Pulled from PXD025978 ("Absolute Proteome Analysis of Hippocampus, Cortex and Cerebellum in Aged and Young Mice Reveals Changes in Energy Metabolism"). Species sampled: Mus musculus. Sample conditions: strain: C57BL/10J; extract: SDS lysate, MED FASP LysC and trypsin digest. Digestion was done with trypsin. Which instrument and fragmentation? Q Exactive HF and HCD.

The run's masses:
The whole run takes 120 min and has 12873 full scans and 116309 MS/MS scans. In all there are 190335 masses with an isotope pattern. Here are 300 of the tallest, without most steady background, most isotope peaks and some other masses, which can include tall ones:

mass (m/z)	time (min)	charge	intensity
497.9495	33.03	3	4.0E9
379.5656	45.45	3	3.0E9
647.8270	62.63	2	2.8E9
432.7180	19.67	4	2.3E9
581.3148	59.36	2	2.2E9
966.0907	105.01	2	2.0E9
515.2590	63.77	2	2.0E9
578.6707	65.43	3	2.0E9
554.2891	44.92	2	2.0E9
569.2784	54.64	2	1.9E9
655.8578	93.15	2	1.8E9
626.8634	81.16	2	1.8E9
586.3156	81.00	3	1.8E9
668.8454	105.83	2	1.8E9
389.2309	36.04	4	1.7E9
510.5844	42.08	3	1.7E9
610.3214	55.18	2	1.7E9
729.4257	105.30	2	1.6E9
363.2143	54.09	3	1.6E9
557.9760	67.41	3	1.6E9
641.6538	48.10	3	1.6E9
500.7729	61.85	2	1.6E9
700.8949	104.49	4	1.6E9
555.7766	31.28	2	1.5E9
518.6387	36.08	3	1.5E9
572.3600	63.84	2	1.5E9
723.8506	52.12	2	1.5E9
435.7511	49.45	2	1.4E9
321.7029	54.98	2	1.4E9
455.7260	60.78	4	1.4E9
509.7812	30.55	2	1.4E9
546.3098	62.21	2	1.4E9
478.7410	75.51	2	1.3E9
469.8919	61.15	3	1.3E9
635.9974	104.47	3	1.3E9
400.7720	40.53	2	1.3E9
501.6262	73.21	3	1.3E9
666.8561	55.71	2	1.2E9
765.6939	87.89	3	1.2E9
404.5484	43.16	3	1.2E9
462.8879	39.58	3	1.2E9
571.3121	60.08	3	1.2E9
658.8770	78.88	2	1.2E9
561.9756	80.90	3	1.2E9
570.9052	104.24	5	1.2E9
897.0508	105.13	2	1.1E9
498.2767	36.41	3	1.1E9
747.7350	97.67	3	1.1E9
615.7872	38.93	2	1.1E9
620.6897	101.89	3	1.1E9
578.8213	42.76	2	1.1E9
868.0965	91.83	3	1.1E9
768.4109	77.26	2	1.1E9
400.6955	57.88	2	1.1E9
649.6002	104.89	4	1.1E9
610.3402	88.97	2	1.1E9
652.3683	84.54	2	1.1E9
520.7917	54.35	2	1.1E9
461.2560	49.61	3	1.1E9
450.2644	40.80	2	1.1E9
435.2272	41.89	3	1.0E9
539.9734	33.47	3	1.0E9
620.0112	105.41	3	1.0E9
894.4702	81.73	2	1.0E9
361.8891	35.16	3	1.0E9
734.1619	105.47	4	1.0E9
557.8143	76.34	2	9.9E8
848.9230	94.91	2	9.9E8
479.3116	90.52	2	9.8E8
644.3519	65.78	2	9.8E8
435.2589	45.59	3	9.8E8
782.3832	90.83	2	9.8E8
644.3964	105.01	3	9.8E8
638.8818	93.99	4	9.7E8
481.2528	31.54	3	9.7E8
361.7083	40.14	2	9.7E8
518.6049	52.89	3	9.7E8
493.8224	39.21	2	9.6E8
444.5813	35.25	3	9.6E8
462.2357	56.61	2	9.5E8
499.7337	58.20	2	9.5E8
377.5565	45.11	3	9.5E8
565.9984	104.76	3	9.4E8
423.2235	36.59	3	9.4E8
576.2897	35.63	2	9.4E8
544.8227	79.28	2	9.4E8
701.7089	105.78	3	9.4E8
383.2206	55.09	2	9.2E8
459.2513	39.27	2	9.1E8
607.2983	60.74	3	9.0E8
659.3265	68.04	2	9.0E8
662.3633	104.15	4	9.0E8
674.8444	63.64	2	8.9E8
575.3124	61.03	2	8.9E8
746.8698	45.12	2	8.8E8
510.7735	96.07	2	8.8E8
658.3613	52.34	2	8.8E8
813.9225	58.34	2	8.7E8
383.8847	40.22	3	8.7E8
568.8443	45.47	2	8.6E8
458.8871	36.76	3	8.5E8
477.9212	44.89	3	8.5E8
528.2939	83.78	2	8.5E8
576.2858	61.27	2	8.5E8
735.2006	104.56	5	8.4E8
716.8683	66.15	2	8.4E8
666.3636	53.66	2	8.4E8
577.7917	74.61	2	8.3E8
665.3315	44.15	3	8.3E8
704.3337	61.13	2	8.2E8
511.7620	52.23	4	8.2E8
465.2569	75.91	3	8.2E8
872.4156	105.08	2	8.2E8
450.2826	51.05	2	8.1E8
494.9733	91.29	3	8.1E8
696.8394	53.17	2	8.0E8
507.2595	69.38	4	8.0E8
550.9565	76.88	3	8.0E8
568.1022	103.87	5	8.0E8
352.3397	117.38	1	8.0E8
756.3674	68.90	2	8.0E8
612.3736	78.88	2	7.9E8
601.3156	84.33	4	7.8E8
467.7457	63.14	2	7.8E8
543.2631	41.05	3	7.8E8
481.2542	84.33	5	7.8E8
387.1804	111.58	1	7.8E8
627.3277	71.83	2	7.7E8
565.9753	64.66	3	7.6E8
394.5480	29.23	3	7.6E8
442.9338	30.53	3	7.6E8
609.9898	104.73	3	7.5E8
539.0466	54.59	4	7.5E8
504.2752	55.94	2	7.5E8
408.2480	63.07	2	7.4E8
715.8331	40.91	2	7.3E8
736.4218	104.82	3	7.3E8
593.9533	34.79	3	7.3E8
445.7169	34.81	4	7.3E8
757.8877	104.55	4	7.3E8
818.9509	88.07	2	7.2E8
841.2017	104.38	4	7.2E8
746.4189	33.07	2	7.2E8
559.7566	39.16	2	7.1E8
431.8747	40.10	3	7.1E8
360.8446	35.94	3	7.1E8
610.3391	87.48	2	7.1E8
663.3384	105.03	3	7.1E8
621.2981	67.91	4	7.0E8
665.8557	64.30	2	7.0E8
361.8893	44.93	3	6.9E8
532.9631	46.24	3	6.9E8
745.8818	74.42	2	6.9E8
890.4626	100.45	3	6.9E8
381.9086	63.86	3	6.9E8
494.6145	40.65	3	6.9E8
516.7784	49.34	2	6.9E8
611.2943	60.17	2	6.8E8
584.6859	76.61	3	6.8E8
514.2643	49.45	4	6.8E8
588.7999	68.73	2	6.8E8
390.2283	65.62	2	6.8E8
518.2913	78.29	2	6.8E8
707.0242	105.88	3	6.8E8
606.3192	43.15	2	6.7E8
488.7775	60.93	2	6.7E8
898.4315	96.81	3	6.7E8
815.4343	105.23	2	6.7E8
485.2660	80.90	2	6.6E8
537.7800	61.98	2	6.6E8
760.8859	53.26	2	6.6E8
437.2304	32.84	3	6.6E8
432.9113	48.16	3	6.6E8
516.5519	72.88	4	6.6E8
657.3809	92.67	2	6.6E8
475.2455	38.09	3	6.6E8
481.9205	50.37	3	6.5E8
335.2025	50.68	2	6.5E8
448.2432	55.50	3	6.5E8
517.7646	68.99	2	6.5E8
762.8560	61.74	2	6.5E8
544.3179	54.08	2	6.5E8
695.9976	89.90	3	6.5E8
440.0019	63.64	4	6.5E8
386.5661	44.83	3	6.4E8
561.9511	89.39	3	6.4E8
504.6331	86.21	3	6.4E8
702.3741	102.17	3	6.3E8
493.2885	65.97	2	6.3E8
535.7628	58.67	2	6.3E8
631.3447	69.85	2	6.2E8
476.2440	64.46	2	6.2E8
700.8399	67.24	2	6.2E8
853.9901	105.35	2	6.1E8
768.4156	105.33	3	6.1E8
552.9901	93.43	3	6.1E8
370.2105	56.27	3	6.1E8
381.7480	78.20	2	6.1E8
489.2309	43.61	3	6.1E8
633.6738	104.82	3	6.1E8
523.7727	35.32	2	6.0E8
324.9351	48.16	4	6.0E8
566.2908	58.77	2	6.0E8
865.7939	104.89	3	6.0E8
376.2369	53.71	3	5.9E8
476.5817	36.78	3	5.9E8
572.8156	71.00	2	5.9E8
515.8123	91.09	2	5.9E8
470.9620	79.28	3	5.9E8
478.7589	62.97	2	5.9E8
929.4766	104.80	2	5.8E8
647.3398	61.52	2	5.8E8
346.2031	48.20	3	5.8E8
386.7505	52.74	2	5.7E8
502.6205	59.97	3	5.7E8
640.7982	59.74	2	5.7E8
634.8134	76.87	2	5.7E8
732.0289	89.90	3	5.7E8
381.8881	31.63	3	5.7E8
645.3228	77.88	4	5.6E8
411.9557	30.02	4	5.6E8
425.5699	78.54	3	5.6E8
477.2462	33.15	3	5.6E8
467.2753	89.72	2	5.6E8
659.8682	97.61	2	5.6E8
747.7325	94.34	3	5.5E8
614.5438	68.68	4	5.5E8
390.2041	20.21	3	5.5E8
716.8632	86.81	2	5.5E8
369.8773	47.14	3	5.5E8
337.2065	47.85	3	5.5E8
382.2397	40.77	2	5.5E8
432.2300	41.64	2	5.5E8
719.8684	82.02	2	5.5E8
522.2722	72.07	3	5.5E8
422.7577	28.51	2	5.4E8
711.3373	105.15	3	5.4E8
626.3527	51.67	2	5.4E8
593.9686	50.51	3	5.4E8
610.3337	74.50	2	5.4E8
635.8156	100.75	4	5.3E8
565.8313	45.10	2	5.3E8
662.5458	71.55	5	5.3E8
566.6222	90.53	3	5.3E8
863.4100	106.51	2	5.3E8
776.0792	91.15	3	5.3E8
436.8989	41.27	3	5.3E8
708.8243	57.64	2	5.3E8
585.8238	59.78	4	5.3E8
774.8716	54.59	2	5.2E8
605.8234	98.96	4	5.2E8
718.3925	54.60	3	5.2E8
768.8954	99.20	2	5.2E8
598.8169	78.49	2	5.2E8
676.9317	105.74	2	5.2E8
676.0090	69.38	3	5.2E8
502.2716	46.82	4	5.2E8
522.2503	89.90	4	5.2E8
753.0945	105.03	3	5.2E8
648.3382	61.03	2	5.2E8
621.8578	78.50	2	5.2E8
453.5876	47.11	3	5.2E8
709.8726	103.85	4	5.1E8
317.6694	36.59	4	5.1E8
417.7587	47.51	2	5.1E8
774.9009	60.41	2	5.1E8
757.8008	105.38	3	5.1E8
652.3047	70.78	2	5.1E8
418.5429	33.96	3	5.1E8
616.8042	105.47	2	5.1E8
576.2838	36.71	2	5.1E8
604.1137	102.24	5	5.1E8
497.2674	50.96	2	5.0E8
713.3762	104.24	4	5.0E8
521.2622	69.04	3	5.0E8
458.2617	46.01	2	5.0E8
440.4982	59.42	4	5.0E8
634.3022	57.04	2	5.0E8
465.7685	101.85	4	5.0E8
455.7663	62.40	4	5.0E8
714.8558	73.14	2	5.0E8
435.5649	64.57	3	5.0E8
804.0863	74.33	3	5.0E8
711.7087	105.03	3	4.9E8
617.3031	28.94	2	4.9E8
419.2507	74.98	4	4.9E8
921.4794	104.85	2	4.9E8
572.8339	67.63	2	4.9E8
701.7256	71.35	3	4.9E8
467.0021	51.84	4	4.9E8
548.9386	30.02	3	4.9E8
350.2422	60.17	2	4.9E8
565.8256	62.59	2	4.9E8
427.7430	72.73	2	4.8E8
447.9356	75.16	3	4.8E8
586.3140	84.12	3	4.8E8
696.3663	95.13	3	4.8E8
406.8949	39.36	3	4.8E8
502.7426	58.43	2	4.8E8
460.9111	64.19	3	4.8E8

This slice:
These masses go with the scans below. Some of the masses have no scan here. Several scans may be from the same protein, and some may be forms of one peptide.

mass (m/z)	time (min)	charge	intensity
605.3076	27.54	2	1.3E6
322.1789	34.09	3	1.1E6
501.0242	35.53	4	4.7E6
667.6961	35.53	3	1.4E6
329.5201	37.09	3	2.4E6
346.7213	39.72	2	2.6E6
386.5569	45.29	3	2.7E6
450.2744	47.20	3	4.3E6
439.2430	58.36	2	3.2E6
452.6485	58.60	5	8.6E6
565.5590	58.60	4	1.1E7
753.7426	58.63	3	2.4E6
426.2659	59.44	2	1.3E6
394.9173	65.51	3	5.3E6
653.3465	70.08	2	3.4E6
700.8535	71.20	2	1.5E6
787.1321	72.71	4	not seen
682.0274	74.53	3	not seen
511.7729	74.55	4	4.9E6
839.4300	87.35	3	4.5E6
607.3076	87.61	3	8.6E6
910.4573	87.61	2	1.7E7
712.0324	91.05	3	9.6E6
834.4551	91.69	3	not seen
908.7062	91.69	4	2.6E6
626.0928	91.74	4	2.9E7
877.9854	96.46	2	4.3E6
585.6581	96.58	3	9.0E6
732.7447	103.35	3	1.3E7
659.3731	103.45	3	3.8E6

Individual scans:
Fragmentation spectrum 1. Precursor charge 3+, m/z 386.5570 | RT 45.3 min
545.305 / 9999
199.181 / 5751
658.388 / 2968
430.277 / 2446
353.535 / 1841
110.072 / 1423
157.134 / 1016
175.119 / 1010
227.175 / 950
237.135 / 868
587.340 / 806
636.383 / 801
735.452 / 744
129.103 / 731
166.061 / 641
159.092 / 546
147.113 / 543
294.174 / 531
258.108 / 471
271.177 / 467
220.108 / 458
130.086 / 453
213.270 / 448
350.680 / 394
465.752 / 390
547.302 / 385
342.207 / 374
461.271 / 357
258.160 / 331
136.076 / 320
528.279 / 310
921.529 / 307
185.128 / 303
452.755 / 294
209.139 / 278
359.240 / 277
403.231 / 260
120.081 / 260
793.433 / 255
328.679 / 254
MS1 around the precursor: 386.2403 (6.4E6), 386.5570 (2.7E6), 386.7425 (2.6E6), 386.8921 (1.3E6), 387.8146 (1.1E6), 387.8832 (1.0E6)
Peaks accounted for: y1 +K at 147.113 | y5 at 636.383 | y6 +V at 735.452 | y7 +W at 921.529 | y7 2+ at 461.271 | y8 3+ +H at 353.535 | b2 +VH at 237.135 | y1-H2O at 129.103 | y1-NH3 at 130.086 | y7-NH3 2+ at 452.755 | a2 at 209.139 | immonium H at 110.072 | immonium Y at 136.076 | immonium W at 159.092
Match: VHWVYRLGK
Probability correct: 0.98
Alternative assignments: -

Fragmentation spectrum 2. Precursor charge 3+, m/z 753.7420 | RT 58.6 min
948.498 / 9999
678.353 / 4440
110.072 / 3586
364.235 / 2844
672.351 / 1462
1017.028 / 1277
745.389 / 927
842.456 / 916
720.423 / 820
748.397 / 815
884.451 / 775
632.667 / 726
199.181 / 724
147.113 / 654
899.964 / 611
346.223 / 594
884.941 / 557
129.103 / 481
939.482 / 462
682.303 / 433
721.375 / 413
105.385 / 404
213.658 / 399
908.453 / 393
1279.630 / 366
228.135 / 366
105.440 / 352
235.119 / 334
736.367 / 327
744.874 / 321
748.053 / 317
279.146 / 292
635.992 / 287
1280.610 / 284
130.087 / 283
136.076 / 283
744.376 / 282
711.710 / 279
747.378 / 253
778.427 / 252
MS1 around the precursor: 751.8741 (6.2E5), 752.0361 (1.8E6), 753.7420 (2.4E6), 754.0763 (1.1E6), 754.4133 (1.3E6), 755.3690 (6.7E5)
Peaks accounted for: y1 +K at 147.113 | y12 2+ at 720.423 | y14 2+ +ED at 842.456 | y15 2+ +D at 899.964 | y16 2+ +P at 948.498 | y16 3+ at 632.667 | y17 2+ +H at 1017.028 | y17 3+ at 678.353 | b3 +LIH at 364.235 | y1-H2O at 129.103 | y1-NH3 at 130.087 | y16-H2O 2+ at 939.482 | b3-H2O at 346.223 | a2 at 199.181 | internal-HP at 235.119 | immonium H at 110.072
Match: LIHPDEDISLEERRAQLPK
Probability correct: 0.90
Alternative assignments: -

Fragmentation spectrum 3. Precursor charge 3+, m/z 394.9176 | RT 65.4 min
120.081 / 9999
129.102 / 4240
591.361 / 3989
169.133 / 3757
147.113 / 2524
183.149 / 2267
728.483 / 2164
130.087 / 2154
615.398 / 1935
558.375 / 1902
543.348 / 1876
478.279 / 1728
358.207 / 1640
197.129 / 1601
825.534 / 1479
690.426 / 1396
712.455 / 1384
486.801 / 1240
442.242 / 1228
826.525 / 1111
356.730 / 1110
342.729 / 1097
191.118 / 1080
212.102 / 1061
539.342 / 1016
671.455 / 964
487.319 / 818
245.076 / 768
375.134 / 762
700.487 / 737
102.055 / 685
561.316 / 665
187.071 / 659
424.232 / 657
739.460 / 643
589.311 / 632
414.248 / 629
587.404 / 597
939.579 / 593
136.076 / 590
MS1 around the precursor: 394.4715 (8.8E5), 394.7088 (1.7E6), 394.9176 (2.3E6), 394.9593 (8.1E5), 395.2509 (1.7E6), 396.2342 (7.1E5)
Peaks accounted for: y1 +K at 147.113 | y3 +PN at 358.207 | y8 2+ at 486.801 | y9 2+ +I at 543.348 | b6 at 712.455 | b6 2+ at 356.730 | b7 +L at 825.534 | y1-H2O at 129.102 | y1-NH3 at 130.087 | a2 at 183.149 | immonium F at 120.081
Match: PIVRVFLPNK
Probability correct: 0.99
Alternative assignments: -

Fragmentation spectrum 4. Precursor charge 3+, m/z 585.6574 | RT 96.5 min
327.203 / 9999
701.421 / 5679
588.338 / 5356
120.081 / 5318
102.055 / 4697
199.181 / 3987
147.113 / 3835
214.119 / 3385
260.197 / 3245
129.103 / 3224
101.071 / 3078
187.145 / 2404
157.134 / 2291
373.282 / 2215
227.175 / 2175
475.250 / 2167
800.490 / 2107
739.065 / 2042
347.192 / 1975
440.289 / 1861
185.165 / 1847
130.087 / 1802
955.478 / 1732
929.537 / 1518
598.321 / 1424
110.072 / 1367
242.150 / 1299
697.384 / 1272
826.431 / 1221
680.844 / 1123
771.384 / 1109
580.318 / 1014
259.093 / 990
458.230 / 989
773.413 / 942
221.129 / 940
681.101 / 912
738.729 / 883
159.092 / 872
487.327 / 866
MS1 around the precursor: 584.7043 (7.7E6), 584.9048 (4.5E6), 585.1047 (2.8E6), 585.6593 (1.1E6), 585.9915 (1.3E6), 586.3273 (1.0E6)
Peaks accounted for: y1 +K at 147.113 | y3 +AE at 347.192 | y4 +Q at 475.250 | y5 +L at 588.338 | y6 +I at 701.421 | y7 +V at 800.490 | y8 +E at 929.537 | b2 +LL at 227.175 | b6 at 598.321 | b7 +V at 697.384 | b8 +E at 826.431 | b9 +E at 955.478 | y1-H2O at 129.103 | y1-NH3 at 130.087 | y4-NH3 at 458.230 | b6-H2O at 580.318 | a2 at 199.181 | internal-LQ at 242.150 | internal-EE at 259.093 | immonium Q at 101.071 | immonium E at 102.055
Match: LLQGGEVEEVILQAEK
Probability correct: 0.99
Alternative assignments: -

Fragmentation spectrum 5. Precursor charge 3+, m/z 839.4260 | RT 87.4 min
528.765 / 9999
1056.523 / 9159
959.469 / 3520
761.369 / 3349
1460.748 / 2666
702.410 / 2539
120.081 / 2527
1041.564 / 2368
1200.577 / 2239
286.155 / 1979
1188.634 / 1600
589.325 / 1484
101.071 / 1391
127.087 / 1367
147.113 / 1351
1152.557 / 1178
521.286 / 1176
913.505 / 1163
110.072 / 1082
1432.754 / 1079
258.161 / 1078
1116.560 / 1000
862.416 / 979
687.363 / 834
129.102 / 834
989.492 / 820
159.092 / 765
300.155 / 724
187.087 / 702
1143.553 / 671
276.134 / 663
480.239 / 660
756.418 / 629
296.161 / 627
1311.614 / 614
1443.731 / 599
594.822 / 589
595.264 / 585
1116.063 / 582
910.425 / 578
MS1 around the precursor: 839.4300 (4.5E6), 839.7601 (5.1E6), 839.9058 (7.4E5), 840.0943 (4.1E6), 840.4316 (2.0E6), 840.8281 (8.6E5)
Peaks accounted for: -
Match: no reliable match

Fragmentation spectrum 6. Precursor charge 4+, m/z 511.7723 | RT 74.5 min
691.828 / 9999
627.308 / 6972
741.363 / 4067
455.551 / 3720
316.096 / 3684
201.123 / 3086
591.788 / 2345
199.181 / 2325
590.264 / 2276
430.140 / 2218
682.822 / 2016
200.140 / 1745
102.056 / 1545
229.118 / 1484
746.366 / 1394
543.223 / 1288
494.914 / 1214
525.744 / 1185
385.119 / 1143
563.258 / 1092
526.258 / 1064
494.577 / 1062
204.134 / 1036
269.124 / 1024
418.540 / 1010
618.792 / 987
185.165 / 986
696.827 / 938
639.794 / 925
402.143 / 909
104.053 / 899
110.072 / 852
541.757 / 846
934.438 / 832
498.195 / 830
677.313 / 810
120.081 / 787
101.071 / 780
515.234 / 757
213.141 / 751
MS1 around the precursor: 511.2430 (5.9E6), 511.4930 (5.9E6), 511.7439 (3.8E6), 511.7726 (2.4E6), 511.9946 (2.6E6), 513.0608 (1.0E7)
Peaks accounted for: y8 at 934.438 | y2-H2O at 200.140 | y2-NH3 at 201.123 | a2 at 199.181 | immonium Q at 101.071 | immonium M at 104.053 | immonium H at 110.072
Match: LIDIARQTAQGMDYLHAK
Probability correct: 0.60
Alternative assignments: -

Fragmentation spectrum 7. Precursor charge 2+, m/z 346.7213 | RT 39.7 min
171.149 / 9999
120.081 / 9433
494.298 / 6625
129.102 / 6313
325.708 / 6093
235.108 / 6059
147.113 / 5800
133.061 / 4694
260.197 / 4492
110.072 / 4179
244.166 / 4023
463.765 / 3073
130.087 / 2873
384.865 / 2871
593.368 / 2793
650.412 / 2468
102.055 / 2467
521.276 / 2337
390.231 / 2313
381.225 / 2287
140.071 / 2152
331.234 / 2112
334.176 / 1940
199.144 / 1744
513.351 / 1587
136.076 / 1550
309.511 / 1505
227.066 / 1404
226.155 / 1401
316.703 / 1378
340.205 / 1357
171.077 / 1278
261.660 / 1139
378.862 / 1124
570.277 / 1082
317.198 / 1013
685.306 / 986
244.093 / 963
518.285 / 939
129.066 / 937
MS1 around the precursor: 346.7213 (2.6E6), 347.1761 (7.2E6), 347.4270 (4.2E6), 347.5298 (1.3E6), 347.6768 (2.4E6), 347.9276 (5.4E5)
Peaks accounted for: -
Match: no peptide assigned

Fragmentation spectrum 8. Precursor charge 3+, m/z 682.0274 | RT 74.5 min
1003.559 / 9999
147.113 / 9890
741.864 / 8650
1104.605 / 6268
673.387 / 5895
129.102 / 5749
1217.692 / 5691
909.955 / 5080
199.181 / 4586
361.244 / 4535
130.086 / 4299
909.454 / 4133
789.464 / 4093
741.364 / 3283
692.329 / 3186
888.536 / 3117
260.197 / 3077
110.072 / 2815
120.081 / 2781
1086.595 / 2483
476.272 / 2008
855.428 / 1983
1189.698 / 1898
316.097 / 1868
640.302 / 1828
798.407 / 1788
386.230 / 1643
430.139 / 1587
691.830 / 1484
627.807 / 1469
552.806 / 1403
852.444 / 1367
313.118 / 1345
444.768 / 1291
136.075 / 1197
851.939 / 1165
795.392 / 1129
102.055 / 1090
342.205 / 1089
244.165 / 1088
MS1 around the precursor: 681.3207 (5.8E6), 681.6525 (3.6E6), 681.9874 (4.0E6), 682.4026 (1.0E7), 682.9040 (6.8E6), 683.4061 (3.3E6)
Peaks accounted for: y1 +K at 147.113 | y14 2+ at 795.392 | y15 2+ +I at 851.939 | y16 2+ +D at 909.454 | b3 +LID at 342.205 | y1-H2O at 129.102 | y1-NH3 at 130.086 | a2 at 199.181 | immonium H at 110.072 | immonium Y at 136.075 | y15 2+ iso1 at 852.444 | y16 2+ iso1 at 909.955
Match: LIDIARQTAQGMDYLHAK
Probability correct: 0.60
Alternative assignments: -
Looks chimeric with: RLGYISVVDTLK [z=2] - y2 at 260.197 | y3 at 361.244 | y4 at 476.272 | b7 at 789.464 | b8 at 888.536 | b9 at 1003.559 | b10 at 1104.605 | b11 at 1217.692

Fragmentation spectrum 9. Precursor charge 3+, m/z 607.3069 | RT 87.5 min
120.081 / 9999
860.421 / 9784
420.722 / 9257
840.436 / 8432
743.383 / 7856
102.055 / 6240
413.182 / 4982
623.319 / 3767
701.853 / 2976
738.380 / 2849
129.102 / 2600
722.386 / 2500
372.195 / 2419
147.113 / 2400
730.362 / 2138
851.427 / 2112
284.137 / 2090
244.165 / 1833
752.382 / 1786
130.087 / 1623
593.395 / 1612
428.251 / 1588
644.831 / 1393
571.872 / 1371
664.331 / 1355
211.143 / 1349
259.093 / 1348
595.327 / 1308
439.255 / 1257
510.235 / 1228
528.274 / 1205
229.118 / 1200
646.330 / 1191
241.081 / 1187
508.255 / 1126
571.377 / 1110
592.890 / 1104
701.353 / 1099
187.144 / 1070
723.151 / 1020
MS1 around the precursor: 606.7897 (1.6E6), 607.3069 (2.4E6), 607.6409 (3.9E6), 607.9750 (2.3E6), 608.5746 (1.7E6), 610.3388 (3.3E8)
Peaks accounted for: y1 +K at 147.113 | y5 at 646.330 | y6 +P at 743.383 | y6 2+ at 372.195 | y7 +P at 840.436 | y7 2+ at 420.722 | b2 +PW at 284.137 | b3 +E at 413.182 | b4 +P at 510.235 | b5 +L at 623.319 | b6 +V at 722.386 | b7 +E at 851.427 | y1-H2O at 129.102 | y1-NH3 at 130.087 | a5 at 595.327 | internal-PL at 211.143 | internal-VE at 229.118 | internal-EE-H2O at 241.081 | internal-EE at 259.093 | internal-EPLV at 439.255 | immonium E at 102.055
Match: PWEPLVEEPPANQWK
Probability correct: 0.99
Alternative assignments: -

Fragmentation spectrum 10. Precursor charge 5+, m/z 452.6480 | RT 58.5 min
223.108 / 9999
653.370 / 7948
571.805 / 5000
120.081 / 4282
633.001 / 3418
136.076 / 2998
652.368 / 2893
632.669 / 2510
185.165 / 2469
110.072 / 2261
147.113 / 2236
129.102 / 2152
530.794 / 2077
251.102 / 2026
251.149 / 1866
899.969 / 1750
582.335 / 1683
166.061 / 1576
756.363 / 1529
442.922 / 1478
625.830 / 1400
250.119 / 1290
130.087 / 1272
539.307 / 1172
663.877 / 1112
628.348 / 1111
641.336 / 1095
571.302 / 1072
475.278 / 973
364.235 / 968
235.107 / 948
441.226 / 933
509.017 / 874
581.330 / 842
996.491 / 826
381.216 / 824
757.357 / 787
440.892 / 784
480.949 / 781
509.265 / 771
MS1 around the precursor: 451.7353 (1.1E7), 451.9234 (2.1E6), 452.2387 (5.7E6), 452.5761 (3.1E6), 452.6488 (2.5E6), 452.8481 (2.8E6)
The same neutral mass as scan 2, at another charge and at about the same time. Recurring here: scan 2's b3, y1, y15 2+ and y16 3+.
Peaks accounted for: y1 +K at 147.113 | y11 2+ at 663.877 | y11 3+ at 442.922 | y15 2+ at 899.969 | y16 3+ +P at 632.669 | b3 +LIH at 364.235 | y1-H2O at 129.102 | y1-NH3 at 130.087 | immonium H at 110.072 | y16 3+ iso1 at 633.001
Match: LIHPDEDISLEERRAQLPK
Probability correct: 0.60
Alternative assignments: -

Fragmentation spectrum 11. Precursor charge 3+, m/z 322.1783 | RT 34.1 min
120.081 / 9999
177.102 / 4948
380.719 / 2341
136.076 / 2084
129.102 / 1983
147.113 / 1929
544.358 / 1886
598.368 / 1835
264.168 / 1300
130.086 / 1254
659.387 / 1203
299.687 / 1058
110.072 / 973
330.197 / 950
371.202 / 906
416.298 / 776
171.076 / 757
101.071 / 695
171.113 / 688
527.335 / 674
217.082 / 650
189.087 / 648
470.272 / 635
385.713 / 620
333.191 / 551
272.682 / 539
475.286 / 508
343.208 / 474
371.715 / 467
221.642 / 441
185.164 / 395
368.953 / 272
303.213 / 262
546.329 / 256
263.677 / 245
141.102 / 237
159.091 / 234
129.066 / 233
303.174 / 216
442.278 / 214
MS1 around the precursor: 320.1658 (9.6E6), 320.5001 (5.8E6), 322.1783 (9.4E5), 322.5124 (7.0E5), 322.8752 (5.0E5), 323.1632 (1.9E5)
Peaks accounted for: y1 +K at 147.113 | y2 +R at 303.213 | y3 +L at 416.298 | y4 +Q at 544.358 | y4 2+ at 272.682 | y5 +D at 659.387 | y5 2+ at 330.197 | y6 2+ +T at 380.719 | y7 3+ +F at 303.174 | y1-H2O at 129.102 | y1-NH3 at 130.086 | y4-NH3 at 527.335 | y4-NH3 2+ at 264.168 | y6-H2O 2+ at 371.715 | a2 at 177.102 | internal-TD-CO at 189.087 | internal-TD at 217.082 | immonium Q at 101.071 | immonium F at 120.081
Match: GFTDQLRK
Probability correct: 0.99
Alternative assignments: -

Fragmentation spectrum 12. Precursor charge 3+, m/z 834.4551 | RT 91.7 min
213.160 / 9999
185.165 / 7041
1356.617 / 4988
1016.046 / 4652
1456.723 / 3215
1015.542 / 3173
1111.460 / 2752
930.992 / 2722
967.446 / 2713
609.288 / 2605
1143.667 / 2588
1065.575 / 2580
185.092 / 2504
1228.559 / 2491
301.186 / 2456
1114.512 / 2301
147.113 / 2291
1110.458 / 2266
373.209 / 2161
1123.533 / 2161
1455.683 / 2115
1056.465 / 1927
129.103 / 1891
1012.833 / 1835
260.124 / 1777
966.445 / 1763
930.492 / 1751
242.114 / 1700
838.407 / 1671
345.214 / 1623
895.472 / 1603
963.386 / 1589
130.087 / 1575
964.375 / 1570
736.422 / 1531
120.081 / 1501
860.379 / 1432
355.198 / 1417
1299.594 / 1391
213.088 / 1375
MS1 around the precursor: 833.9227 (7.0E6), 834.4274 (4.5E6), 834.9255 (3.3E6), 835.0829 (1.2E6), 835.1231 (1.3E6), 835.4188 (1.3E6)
Peaks accounted for: y1 +K at 147.113 | y12 2+ at 736.422 | y16 2+ at 930.492 | y18 2+ +GL at 1015.542 | b3 +TTG at 260.124 | b4 +L at 373.209 | y1-H2O at 129.103 | y1-NH3 at 130.087 | b2-H2O at 185.092 | b3-H2O at 242.114 | b4-H2O at 355.198 | a4 at 345.214 | y16 2+ iso1 at 930.992 | y18 2+ iso1 at 1016.046
Match: TTGLVGLAVCDTPHERLTILYTK
Probability correct: 0.90
Alternative assignments: -

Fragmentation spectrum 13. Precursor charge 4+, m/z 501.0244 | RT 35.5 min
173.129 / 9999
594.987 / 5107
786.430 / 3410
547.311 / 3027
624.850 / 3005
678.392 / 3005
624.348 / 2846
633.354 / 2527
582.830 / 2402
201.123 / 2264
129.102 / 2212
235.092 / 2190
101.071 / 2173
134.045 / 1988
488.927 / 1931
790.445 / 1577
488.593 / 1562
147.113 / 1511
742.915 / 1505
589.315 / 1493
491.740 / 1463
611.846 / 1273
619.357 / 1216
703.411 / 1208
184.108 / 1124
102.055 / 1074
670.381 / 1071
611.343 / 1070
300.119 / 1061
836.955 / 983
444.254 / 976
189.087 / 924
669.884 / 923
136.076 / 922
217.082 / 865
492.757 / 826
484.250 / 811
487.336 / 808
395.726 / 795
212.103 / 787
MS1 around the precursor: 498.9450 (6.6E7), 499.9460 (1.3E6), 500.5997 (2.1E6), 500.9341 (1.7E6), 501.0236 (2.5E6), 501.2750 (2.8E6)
Peaks accounted for: y1 +K at 147.113 | y4 +ARL at 487.336 | y6 +SE at 703.411 | y13 2+ at 678.392 | y14 2+ +E at 742.915 | y15 2+ +S at 786.430 | y16 2+ +T at 836.955 | b2 +TV at 201.123 | y1-H2O at 129.102 | y13-NH3 2+ at 669.884 | a2 at 173.129 | immonium Q at 101.071 | immonium E at 102.055 | y13-NH3 2+ iso1 at 670.381
Match: TVQTSEGVRPTAASEARLK
Probability correct: 0.90
Alternative assignments: -

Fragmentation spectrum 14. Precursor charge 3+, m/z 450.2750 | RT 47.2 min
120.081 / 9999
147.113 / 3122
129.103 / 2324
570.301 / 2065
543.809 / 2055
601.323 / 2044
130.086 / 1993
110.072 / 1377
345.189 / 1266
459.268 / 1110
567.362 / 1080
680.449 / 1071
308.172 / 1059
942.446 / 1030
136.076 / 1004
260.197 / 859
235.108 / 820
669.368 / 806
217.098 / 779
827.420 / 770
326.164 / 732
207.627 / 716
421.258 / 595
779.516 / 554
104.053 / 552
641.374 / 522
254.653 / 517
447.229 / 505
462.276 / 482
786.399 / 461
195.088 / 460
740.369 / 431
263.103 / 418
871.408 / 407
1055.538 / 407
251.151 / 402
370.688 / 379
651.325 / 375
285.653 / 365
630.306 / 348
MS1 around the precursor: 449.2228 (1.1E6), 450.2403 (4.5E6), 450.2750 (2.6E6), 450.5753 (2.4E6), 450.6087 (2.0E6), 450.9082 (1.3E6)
Peaks accounted for: y1 +K at 147.113 | y2 +L at 260.197 | y5 +GHI at 567.362 | y6 +L at 680.449 | y7 +V at 779.516 | b3 +RTS at 345.189 | b5 +PQ at 570.301 | b5 2+ at 285.653 | b6 +V at 669.368 | y1-H2O at 129.103 | y1-NH3 at 130.086 | a6 at 641.374 | internal-LGH at 308.172 | internal-LGHI at 421.258 | immonium H at 110.072
Match: RTSPQVLGHILK
Probability correct: 0.99
Alternative assignments: -

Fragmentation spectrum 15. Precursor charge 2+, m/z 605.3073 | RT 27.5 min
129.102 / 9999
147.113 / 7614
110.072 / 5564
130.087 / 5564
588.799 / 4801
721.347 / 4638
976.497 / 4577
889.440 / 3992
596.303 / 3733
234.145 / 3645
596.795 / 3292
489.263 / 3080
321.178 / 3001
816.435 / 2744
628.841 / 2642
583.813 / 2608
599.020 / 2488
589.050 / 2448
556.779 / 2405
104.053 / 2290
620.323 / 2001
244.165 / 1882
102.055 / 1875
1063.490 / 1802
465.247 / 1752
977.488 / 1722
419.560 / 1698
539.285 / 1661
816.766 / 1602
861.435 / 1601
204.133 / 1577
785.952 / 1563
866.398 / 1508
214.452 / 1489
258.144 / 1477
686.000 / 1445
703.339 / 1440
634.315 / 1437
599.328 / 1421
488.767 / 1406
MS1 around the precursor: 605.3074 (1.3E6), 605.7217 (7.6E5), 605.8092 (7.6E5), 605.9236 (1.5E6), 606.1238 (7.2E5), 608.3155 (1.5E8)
Peaks accounted for: y1 +K at 147.113 | y2 +S at 234.145 | y3 +S at 321.178 | y5 +PA at 489.263 | b5 at 634.315 | b6 +S at 721.347 | b8 +PA at 889.440 | b10 +SS at 1063.490 | y1-H2O at 129.102 | y1-NH3 at 130.087 | b6-H2O at 703.339 | p-H2O 2+ at 596.303 | p-NH3 2+ at 596.795 | immonium M at 104.053
Match: RMQAFSPASSK
Probability correct: 0.99
Alternative assignments: -

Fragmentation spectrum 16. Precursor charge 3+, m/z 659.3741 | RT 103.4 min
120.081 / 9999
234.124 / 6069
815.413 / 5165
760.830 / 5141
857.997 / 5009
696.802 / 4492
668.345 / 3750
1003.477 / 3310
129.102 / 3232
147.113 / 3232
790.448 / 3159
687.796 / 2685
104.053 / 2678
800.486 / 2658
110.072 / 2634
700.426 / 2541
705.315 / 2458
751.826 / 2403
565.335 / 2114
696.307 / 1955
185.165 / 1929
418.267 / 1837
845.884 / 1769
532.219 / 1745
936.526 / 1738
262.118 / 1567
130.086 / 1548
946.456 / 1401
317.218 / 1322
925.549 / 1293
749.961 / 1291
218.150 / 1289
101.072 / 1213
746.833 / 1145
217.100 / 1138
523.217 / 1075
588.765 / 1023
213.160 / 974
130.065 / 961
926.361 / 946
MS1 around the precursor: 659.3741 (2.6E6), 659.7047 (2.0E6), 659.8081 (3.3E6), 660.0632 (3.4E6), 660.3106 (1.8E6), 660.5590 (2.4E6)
Peaks accounted for: y1 +K at 147.113 | y2 +A at 218.150 | y4 +SL at 418.267 | y5 +F at 565.335 | y7 +PQ at 790.448 | y12 2+ at 700.426 | y13 2+ +V at 749.961 | y14 2+ +T at 800.486 | y15 2+ +D at 857.997 | b2 +NF at 262.118 | y1-H2O at 129.102 | y1-NH3 at 130.086 | a2 at 234.124 | internal-VI-CO at 185.165 | internal-VI at 213.160 | immonium Q at 101.072 | immonium F at 120.081
Match: NFDTVIIRNIPQFSLAK
Probability correct: 0.99
Alternative assignments: -

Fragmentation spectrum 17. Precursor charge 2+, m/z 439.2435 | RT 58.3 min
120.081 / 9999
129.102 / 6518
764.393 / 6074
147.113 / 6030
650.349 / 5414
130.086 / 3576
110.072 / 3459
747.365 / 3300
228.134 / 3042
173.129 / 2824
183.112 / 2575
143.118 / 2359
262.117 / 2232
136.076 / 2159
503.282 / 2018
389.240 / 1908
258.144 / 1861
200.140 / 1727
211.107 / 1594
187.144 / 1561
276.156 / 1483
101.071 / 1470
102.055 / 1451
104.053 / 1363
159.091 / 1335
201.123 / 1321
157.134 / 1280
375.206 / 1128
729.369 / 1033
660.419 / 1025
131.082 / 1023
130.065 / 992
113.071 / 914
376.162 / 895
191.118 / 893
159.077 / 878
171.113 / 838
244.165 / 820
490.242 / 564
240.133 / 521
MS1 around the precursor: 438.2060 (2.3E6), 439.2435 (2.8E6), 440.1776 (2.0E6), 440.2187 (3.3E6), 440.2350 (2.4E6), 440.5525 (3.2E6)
Peaks accounted for: y1 +K at 147.113 | y2 +E at 276.156 | y3 +L at 389.240 | y4 +N at 503.282 | y5 +F at 650.349 | y6 +N at 764.393 | b2 +LN at 228.134 | b3 +F at 375.206 | y1-H2O at 129.102 | y1-NH3 at 130.086 | y2-H2O at 258.144 | y6-NH3 at 747.365 | b2-NH3 at 211.107 | a2 at 200.140 | internal-NF at 262.117 | internal-NFN at 376.162 | immonium E at 102.055 | immonium F at 120.081
Match: LNFNLEK
Probability correct: 0.99
Alternative assignments: -

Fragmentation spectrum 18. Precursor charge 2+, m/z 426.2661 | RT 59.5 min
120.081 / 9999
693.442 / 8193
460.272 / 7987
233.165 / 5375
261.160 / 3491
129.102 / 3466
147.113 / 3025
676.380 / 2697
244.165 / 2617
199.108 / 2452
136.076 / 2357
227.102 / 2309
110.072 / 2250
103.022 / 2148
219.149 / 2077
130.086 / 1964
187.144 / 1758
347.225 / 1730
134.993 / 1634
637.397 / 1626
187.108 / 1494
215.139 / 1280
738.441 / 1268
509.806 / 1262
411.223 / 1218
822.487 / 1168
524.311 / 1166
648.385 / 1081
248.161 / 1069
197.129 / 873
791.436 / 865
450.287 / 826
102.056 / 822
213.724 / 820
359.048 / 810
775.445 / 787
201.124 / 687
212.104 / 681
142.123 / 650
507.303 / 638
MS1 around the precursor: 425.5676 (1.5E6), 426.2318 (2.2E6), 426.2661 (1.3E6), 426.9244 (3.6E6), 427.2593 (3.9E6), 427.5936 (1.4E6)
Peaks accounted for: y1 +K at 147.113 | y2 +T at 248.161 | y3 +Y at 411.223 | y4 +L at 524.311 | y5 +I at 637.397 | y6 +T at 738.441 | b2 +LT at 215.139 | y1-H2O at 129.102 | y1-NH3 at 130.086 | b2-H2O at 197.129 | a2 at 187.144 | immonium Y at 136.076
Match: LTILYTK
Probability correct: 0.95
Alternative assignments: -

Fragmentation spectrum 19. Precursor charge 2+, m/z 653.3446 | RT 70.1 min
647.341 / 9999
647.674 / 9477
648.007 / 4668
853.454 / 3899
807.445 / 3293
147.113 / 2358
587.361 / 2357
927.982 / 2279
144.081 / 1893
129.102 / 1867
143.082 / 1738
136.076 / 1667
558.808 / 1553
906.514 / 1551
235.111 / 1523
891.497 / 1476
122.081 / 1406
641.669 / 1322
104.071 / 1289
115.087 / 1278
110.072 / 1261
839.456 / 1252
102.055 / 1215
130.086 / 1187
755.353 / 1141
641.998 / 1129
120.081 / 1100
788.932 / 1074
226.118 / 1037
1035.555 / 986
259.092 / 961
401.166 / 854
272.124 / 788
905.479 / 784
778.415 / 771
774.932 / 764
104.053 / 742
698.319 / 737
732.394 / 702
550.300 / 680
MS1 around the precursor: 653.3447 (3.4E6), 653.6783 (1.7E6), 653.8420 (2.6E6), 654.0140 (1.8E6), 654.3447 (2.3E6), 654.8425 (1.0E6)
Peaks accounted for: y1 +K at 147.113 | y8 at 891.497 | y10 2+ +PQ at 558.808 | y1-H2O at 129.102 | y1-NH3 at 130.086 | y10-NH3 2+ at 550.300
Match: TSPQTLSNLCLK isolated at M+1
Probability correct: 0.65
Alternative assignments: -

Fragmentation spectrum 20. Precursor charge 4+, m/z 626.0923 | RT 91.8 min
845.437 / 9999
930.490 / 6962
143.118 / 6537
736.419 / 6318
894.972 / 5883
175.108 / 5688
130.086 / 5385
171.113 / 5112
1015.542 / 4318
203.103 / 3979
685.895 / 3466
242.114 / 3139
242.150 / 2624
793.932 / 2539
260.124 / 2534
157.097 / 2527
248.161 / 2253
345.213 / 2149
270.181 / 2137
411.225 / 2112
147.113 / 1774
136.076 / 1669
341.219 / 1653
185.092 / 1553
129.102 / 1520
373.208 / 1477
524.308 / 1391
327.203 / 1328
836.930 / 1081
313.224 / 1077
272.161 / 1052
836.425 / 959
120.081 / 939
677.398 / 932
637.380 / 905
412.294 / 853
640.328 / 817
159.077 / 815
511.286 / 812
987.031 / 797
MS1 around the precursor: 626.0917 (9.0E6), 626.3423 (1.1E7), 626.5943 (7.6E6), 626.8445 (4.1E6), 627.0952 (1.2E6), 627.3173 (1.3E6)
Same neutral mass as scan 12, in a different charge state and at about the same time. The peaks in common include that scan's b3, b4, y1, y12 2+, y16 2+ and y18 2+.
Peaks accounted for: y1 +K at 147.113 | y2 +T at 248.161 | y3 +Y at 411.225 | y4 +L at 524.308 | y11 2+ at 685.895 | y12 2+ +T at 736.419 | y13 2+ +D at 793.932 | y14 2+ +C at 845.437 | y15 2+ +V at 894.972 | y16 2+ +A at 930.490 | y17 2+ +L at 987.031 | y18 2+ +G at 1015.542 | b2 +TT at 203.103 | b3 +G at 260.124 | b4 +L at 373.208 | y1-H2O at 129.102 | y1-NH3 at 130.086 | y14-H2O 2+ at 836.425 | y14-NH3 2+ at 836.930 | b2-H2O at 185.092 | b3-H2O at 242.114 | b6-H2O at 511.286 | a2 at 175.108 | a4 at 345.213 | internal-GL-CO at 143.118 | internal-VG at 157.097 | internal-TG at 159.077 | internal-GL at 171.113 | internal-GLA at 242.150 | internal-GLV at 270.181 | internal-TGL at 272.161 | internal-GLVG at 327.203 | internal-VGLA at 341.219 | immonium Y at 136.076
Match: TTGLVGLAVCDTPHERLTILYTK
Probability correct: 0.99
Alternative assignments: -

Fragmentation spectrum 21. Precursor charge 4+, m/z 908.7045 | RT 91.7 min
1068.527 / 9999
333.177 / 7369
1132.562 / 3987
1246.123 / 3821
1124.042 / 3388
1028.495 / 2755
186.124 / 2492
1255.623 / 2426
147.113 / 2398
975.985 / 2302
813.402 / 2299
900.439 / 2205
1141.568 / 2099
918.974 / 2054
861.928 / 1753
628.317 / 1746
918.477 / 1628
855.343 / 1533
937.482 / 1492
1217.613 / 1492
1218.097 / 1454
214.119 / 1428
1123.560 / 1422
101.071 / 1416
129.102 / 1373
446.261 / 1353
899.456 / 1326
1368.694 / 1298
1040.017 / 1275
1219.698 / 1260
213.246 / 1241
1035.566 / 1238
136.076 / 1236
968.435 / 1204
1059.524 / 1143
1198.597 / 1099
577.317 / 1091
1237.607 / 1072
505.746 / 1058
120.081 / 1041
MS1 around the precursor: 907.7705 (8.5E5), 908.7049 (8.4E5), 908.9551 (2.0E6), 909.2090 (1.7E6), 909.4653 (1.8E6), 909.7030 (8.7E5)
Peaks accounted for: y1 +K at 147.113 | y5 at 577.317 | y9 at 937.482 | y11 +DA at 1123.560 | y16 2+ at 861.928 | y17 2+ +L at 918.477 | y18 2+ +D at 975.985 | y19 2+ +Q at 1040.017 | y20 2+ +G at 1068.527 | y21 2+ +Q at 1132.562 | y23 2+ +GL at 1217.613 | y24 2+ +G at 1246.123 | b2 +NV at 214.119 | b6 at 813.402 | b7 +S at 900.439 | b8 +Q at 1028.495 | b9 +L at 1141.568 | b10 +G at 1198.597 | b11 +G at 1255.623 | b11 2+ at 628.317 | b12 +L at 1368.694 | y1-H2O at 129.102 | y20-H2O 2+ at 1059.524 | y21-NH3 2+ at 1124.042 | b8-H2O 2+ at 505.746 | b11-H2O at 1237.607 | a2 at 186.124 | immonium Q at 101.071 | y17 2+ iso1 at 918.974
Match: NVERWQSQLGGLQGQDLSQVERDASSSVSTLEK
Probability correct: 0.99
Alternative assignments: -

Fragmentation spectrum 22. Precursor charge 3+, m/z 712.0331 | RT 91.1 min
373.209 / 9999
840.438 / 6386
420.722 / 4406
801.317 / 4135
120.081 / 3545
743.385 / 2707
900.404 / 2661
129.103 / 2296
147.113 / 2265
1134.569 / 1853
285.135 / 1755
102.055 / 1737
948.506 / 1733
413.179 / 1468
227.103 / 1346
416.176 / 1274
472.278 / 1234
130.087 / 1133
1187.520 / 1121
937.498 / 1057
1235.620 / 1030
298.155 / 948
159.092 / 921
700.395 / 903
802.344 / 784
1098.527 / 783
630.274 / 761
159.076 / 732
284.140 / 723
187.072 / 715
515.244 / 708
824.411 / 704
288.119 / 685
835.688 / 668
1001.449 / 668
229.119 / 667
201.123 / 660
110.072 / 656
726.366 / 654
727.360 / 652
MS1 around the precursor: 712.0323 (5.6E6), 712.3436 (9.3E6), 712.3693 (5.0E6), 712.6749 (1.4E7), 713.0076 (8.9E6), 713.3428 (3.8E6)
Against scan 9, the neutral mass is about 314.18 Da heavier. Recurring here: that scan's y1, y6, y7 and y7 2+. Shifted by that mass: scan 9's b3 to 727.360 (b5 here), b4 to 824.411 (b6 here), b5 to 937.498 (b7 here).
Peaks accounted for: y1 +K at 147.113 | y6 at 743.385 | y7 +P at 840.438 | y7 2+ at 420.722 | y9 +EE at 1098.527 | b5 at 727.360 | b6 +P at 824.411 | b7 +L at 937.498 | y1-H2O at 129.103 | y1-NH3 at 130.087 | b2-NH3 at 298.155 | immonium E at 102.055 | immonium W at 159.092
Match: WKPWEPLVEEPPANQWK
Probability correct: 0.90
Alternative assignments: -
Looks chimeric with: FHMVDGNVTGEFTDLVPEK [z=3] - b2 at 285.135 | y3 at 373.209 | b3 at 416.176 | y4 at 472.278 | b4 at 515.244 | b5 at 630.274 | b8 at 900.404 | y8 at 948.506 | b9 at 1001.449 | y10 at 1134.569 | b11 at 1187.520 | y11 at 1235.620

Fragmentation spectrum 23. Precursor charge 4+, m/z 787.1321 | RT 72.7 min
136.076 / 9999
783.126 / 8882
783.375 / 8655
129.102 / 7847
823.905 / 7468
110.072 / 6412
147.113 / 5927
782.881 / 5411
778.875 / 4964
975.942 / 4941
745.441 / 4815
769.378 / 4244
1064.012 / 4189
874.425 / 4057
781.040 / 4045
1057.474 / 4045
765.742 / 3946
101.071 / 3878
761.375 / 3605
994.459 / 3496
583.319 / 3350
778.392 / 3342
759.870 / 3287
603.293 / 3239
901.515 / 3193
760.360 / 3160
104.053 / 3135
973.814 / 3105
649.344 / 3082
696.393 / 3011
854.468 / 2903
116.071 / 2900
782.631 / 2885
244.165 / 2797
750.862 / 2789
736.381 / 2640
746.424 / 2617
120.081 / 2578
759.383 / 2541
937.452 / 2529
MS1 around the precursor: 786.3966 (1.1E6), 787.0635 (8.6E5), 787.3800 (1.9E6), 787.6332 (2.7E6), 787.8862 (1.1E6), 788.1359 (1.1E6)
Peaks accounted for: y1 +K at 147.113 | y6 at 745.441 | y8 +GV at 901.515 | y23 3+ at 874.425 | b18 2+ at 975.942 | b19 2+ +Y at 1057.474 | y1-H2O at 129.102 | y14-H2O 2+ at 761.375 | p-H2O 4+ at 782.631 | p-NH3 4+ at 782.881 | immonium Q at 101.071 | immonium M at 104.053 | immonium H at 110.072 | immonium F at 120.081 | immonium Y at 136.076 | p-NH3 4+ iso1 at 783.126 | p-NH3 4+ iso2 at 783.375
Match: NTGDHFVLYMGSRQATGDYMGVSLRNQK
Probability correct: 0.60
Alternative assignments: -

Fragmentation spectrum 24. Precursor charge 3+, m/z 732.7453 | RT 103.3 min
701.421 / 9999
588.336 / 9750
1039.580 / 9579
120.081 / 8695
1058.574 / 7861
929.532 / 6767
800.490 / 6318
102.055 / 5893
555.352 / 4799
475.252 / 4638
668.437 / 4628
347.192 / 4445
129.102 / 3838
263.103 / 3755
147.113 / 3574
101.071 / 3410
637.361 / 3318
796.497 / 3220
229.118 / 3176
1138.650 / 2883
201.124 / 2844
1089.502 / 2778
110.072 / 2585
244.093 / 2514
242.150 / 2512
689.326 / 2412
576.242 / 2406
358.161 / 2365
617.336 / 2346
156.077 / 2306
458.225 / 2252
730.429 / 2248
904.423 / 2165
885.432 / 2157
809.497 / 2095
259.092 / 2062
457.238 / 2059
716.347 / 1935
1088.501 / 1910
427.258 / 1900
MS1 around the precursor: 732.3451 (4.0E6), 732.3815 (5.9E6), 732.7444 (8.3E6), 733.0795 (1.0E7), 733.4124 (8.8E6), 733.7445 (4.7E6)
Compared with scan 4, this peptide measures about 441.26 Da heavier. Recurring here: that scan's y1, y3, y4, y5, y6, y7 and y8. Moved by the same mass: that scan's b2 to 668.437 (b6 here), b6 to 1039.580 (b10 here), b7 to 1138.650 (b11 here).
Peaks accounted for: y1 +K at 147.113 | y3 +AE at 347.192 | y4 +Q at 475.252 | y5 +L at 588.336 | y6 +I at 701.421 | y7 +V at 800.490 | y8 +E at 929.532 | y9 +E at 1058.574 | b5 at 555.352 | b6 +L at 668.437 | b7 +Q at 796.497 | b8 2+ +G at 427.258 | b10 +GE at 1039.580 | b11 +V at 1138.650 | y1-H2O at 129.102 | y4-H2O at 457.238 | y4-NH3 at 458.225 | internal-EV-CO at 201.124 | internal-EV at 229.118 | internal-LQ at 242.150 | internal-GGE at 244.093 | internal-EE at 259.092 | internal-EVE at 358.161 | immonium Q at 101.071 | immonium E at 102.055
Match: KLEALLQGGEVEEVILQAEK
Probability correct: 0.99
Alternative assignments: -

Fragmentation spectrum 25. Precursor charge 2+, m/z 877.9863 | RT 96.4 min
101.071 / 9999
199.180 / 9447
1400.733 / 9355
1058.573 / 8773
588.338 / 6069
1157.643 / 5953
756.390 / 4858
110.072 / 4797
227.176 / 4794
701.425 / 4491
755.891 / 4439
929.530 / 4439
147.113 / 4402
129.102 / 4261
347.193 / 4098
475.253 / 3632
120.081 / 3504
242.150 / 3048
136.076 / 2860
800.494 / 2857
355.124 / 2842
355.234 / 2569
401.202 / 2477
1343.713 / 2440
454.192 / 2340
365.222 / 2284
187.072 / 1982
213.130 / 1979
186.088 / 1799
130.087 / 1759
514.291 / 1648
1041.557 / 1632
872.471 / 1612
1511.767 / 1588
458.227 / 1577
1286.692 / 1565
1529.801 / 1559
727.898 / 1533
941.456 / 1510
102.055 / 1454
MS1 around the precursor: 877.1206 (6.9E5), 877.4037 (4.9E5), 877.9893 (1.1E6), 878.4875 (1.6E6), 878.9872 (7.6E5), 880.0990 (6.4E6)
The same neutral mass as scan 4, at another charge and at about the same time. The peaks in common include that scan's b2, y1, y3, y4, y5, y6, y7 and y8.
Peaks accounted for: y1 +K at 147.113 | y3 +AE at 347.193 | y4 +Q at 475.253 | y5 +L at 588.338 | y6 +I at 701.425 | y7 +V at 800.494 | y8 +E at 929.530 | y9 +E at 1058.573 | y10 +V at 1157.643 | y11 +E at 1286.692 | y12 +G at 1343.713 | y13 +G at 1400.733 | b2 +LL at 227.176 | b3 +Q at 355.234 | y1-H2O at 129.102 | y1-NH3 at 130.087 | y4-NH3 at 458.227 | y9-NH3 at 1041.557 | y14-NH3 at 1511.767 | y14-H2O 2+ at 755.891 | y14-NH3 2+ at 756.390 | a2 at 199.180 | internal-QG at 186.088 | internal-GE at 187.072 | internal-LQ at 242.150 | immonium Q at 101.071 | immonium E at 102.055
Match: LLQGGEVEEVILQAEK
Probability correct: 0.99
Alternative assignments: -

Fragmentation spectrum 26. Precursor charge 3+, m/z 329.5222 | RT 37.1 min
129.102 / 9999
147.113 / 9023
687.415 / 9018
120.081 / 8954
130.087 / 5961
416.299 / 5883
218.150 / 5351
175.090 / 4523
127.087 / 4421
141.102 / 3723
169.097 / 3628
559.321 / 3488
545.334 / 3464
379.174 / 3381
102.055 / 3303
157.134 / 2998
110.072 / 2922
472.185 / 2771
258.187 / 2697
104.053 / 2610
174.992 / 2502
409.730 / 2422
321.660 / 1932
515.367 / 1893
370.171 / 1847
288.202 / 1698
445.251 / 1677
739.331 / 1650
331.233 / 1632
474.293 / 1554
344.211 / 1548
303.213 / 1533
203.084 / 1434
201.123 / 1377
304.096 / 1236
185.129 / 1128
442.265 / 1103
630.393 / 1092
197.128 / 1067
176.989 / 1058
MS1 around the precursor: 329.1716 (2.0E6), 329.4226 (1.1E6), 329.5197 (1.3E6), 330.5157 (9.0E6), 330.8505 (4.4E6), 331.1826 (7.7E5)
Peaks accounted for: y1 +K at 147.113 | y2 +R at 303.213 | y3 +L at 416.299 | y4 +V at 515.367 | y4 2+ at 258.187 | y5 +D at 630.393 | y6 +G at 687.415 | y6 2+ at 344.211 | y7 2+ +M at 409.730 | y8 2+ +A at 445.251 | b2 +PA at 169.097 | b5 +MGD at 472.185 | y1-H2O at 129.102 | y1-NH3 at 130.087 | a2 at 141.102 | internal-AM-CO at 175.090 | internal-AM at 203.084 | internal-MGD at 304.096 | immonium M at 104.053
Match: PAMGDVLRK
Probability correct: 0.99
Alternative assignments: -

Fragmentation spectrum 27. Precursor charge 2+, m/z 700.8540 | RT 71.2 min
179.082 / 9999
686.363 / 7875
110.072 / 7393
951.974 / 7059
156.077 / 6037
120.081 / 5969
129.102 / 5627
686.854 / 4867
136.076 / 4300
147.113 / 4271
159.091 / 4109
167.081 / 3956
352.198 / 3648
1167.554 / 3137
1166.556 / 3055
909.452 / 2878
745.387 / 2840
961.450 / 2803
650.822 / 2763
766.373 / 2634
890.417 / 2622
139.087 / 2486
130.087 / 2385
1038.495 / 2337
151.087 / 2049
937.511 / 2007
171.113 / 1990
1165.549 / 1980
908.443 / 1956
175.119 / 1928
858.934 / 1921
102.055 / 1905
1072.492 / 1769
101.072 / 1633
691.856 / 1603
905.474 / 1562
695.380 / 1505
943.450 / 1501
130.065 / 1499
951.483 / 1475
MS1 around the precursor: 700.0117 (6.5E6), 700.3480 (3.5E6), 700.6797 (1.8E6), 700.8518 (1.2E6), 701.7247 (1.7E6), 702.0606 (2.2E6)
Peaks accounted for: y1 +H at 156.077 | y3 +PV at 352.198 | y9 at 890.417 | y10 +A at 961.450 | y11-NH3 at 1072.492 | a2 at 171.113 | p-H2O 2+ at 691.856 | immonium Q at 101.072 | immonium H at 110.072 | immonium F at 120.081 | immonium Y at 136.076
Match: TPIQAGGYGGFPVH
Probability correct: 0.90
Alternative assignments: -

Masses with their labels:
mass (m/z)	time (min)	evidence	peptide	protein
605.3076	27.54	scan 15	RMQAFSPASSK	Lama5
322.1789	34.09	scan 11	GFTDQLRK	Ago3
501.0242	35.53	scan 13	TVQTSEGVRPTAASEARLK	Afg1l
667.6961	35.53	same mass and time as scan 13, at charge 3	TVQTSEGVRPTAASEARLK	Afg1l
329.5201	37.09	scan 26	PAMGDVLRK	Nufip2
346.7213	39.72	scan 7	unassigned	-
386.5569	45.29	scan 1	VHWVYRLGK	Lama5
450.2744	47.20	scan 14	RTSPQVLGHILK	Nufip2
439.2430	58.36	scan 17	LNFNLEK	Mcur1
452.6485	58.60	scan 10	LIHPDEDISLEERRAQLPK (uncertain)	Znf207, if the peptide is right
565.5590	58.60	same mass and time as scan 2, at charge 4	LIHPDEDISLEERRAQLPK	Znf207
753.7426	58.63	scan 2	LIHPDEDISLEERRAQLPK	Znf207
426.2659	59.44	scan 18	LTILYTK	Ndufa5
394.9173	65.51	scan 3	PIVRVFLPNK	Braf
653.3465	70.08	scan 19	TSPQTLSNLCLK isolated at M+1 (uncertain)	Ago3 (or a close relative), if the peptide is right
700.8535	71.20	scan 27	TPIQAGGYGGFPVH	Braf
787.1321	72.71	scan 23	NTGDHFVLYMGSRQATGDYMGVSLRNQK (uncertain)	Lama5, if the peptide is right
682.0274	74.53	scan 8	LIDIARQTAQGMDYLHAK (uncertain)	Braf (or a close relative), if the peptide is right
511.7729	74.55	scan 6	LIDIARQTAQGMDYLHAK (uncertain)	Braf (or a close relative), if the peptide is right
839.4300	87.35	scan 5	unassigned	-
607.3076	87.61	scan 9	PWEPLVEEPPANQWK	Ndufa5
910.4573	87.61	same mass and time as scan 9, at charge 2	PWEPLVEEPPANQWK	Ndufa5
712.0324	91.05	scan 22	WKPWEPLVEEPPANQWK	Ndufa5
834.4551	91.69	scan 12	TTGLVGLAVCDTPHERLTILYTK	Ndufa5
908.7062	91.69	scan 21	NVERWQSQLGGLQGQDLSQVERDASSSVSTLEK	Lama5
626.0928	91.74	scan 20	TTGLVGLAVCDTPHERLTILYTK	Ndufa5
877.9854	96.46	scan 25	LLQGGEVEEVILQAEK	Ndufa5
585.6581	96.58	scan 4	LLQGGEVEEVILQAEK	Ndufa5
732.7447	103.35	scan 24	KLEALLQGGEVEEVILQAEK	Ndufa5
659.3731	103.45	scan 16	NFDTVIIRNIPQFSLAK	Afg1l

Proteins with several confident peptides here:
- Scans 1, 15 and 21: 3 peptides of Laminin subunit alpha-5 (Lama5, Q61001). These scans cover residues 2473-2483, 2658-2690 and 2808-2816 of its 3718 residues. Scan 23 may belong here too.
- Scans 3 and 27: 2 peptides of Serine/threonine-protein kinase B-raf (Braf, P28028). These scans cover residues 139-148 and 738-751 of its 751 residues. Scans 6 and 8 may belong here too.
- Scans 4, 9, 12, 18, 20, 22, 24 and 25: 6 peptides of NADH dehydrogenase [ubiquinone] 1 alpha subcomplex subunit 5 (Ndufa5, Q9CPP6). These scans cover residues 8-30, 67-86 and 97-113 of its 116 residues.
- Scans 13 and 16: 2 peptides of AFG1-like ATPase (Afg1l, Q3V384). These scans cover residues 49-67 and 367-383 of its 480 residues.
- Scans 14 and 26: 2 peptides of FMR1-interacting protein NUFIP2 (Nufip2, Q5F2E7). These scans cover residues 294-302 and 568-579 of its 692 residues.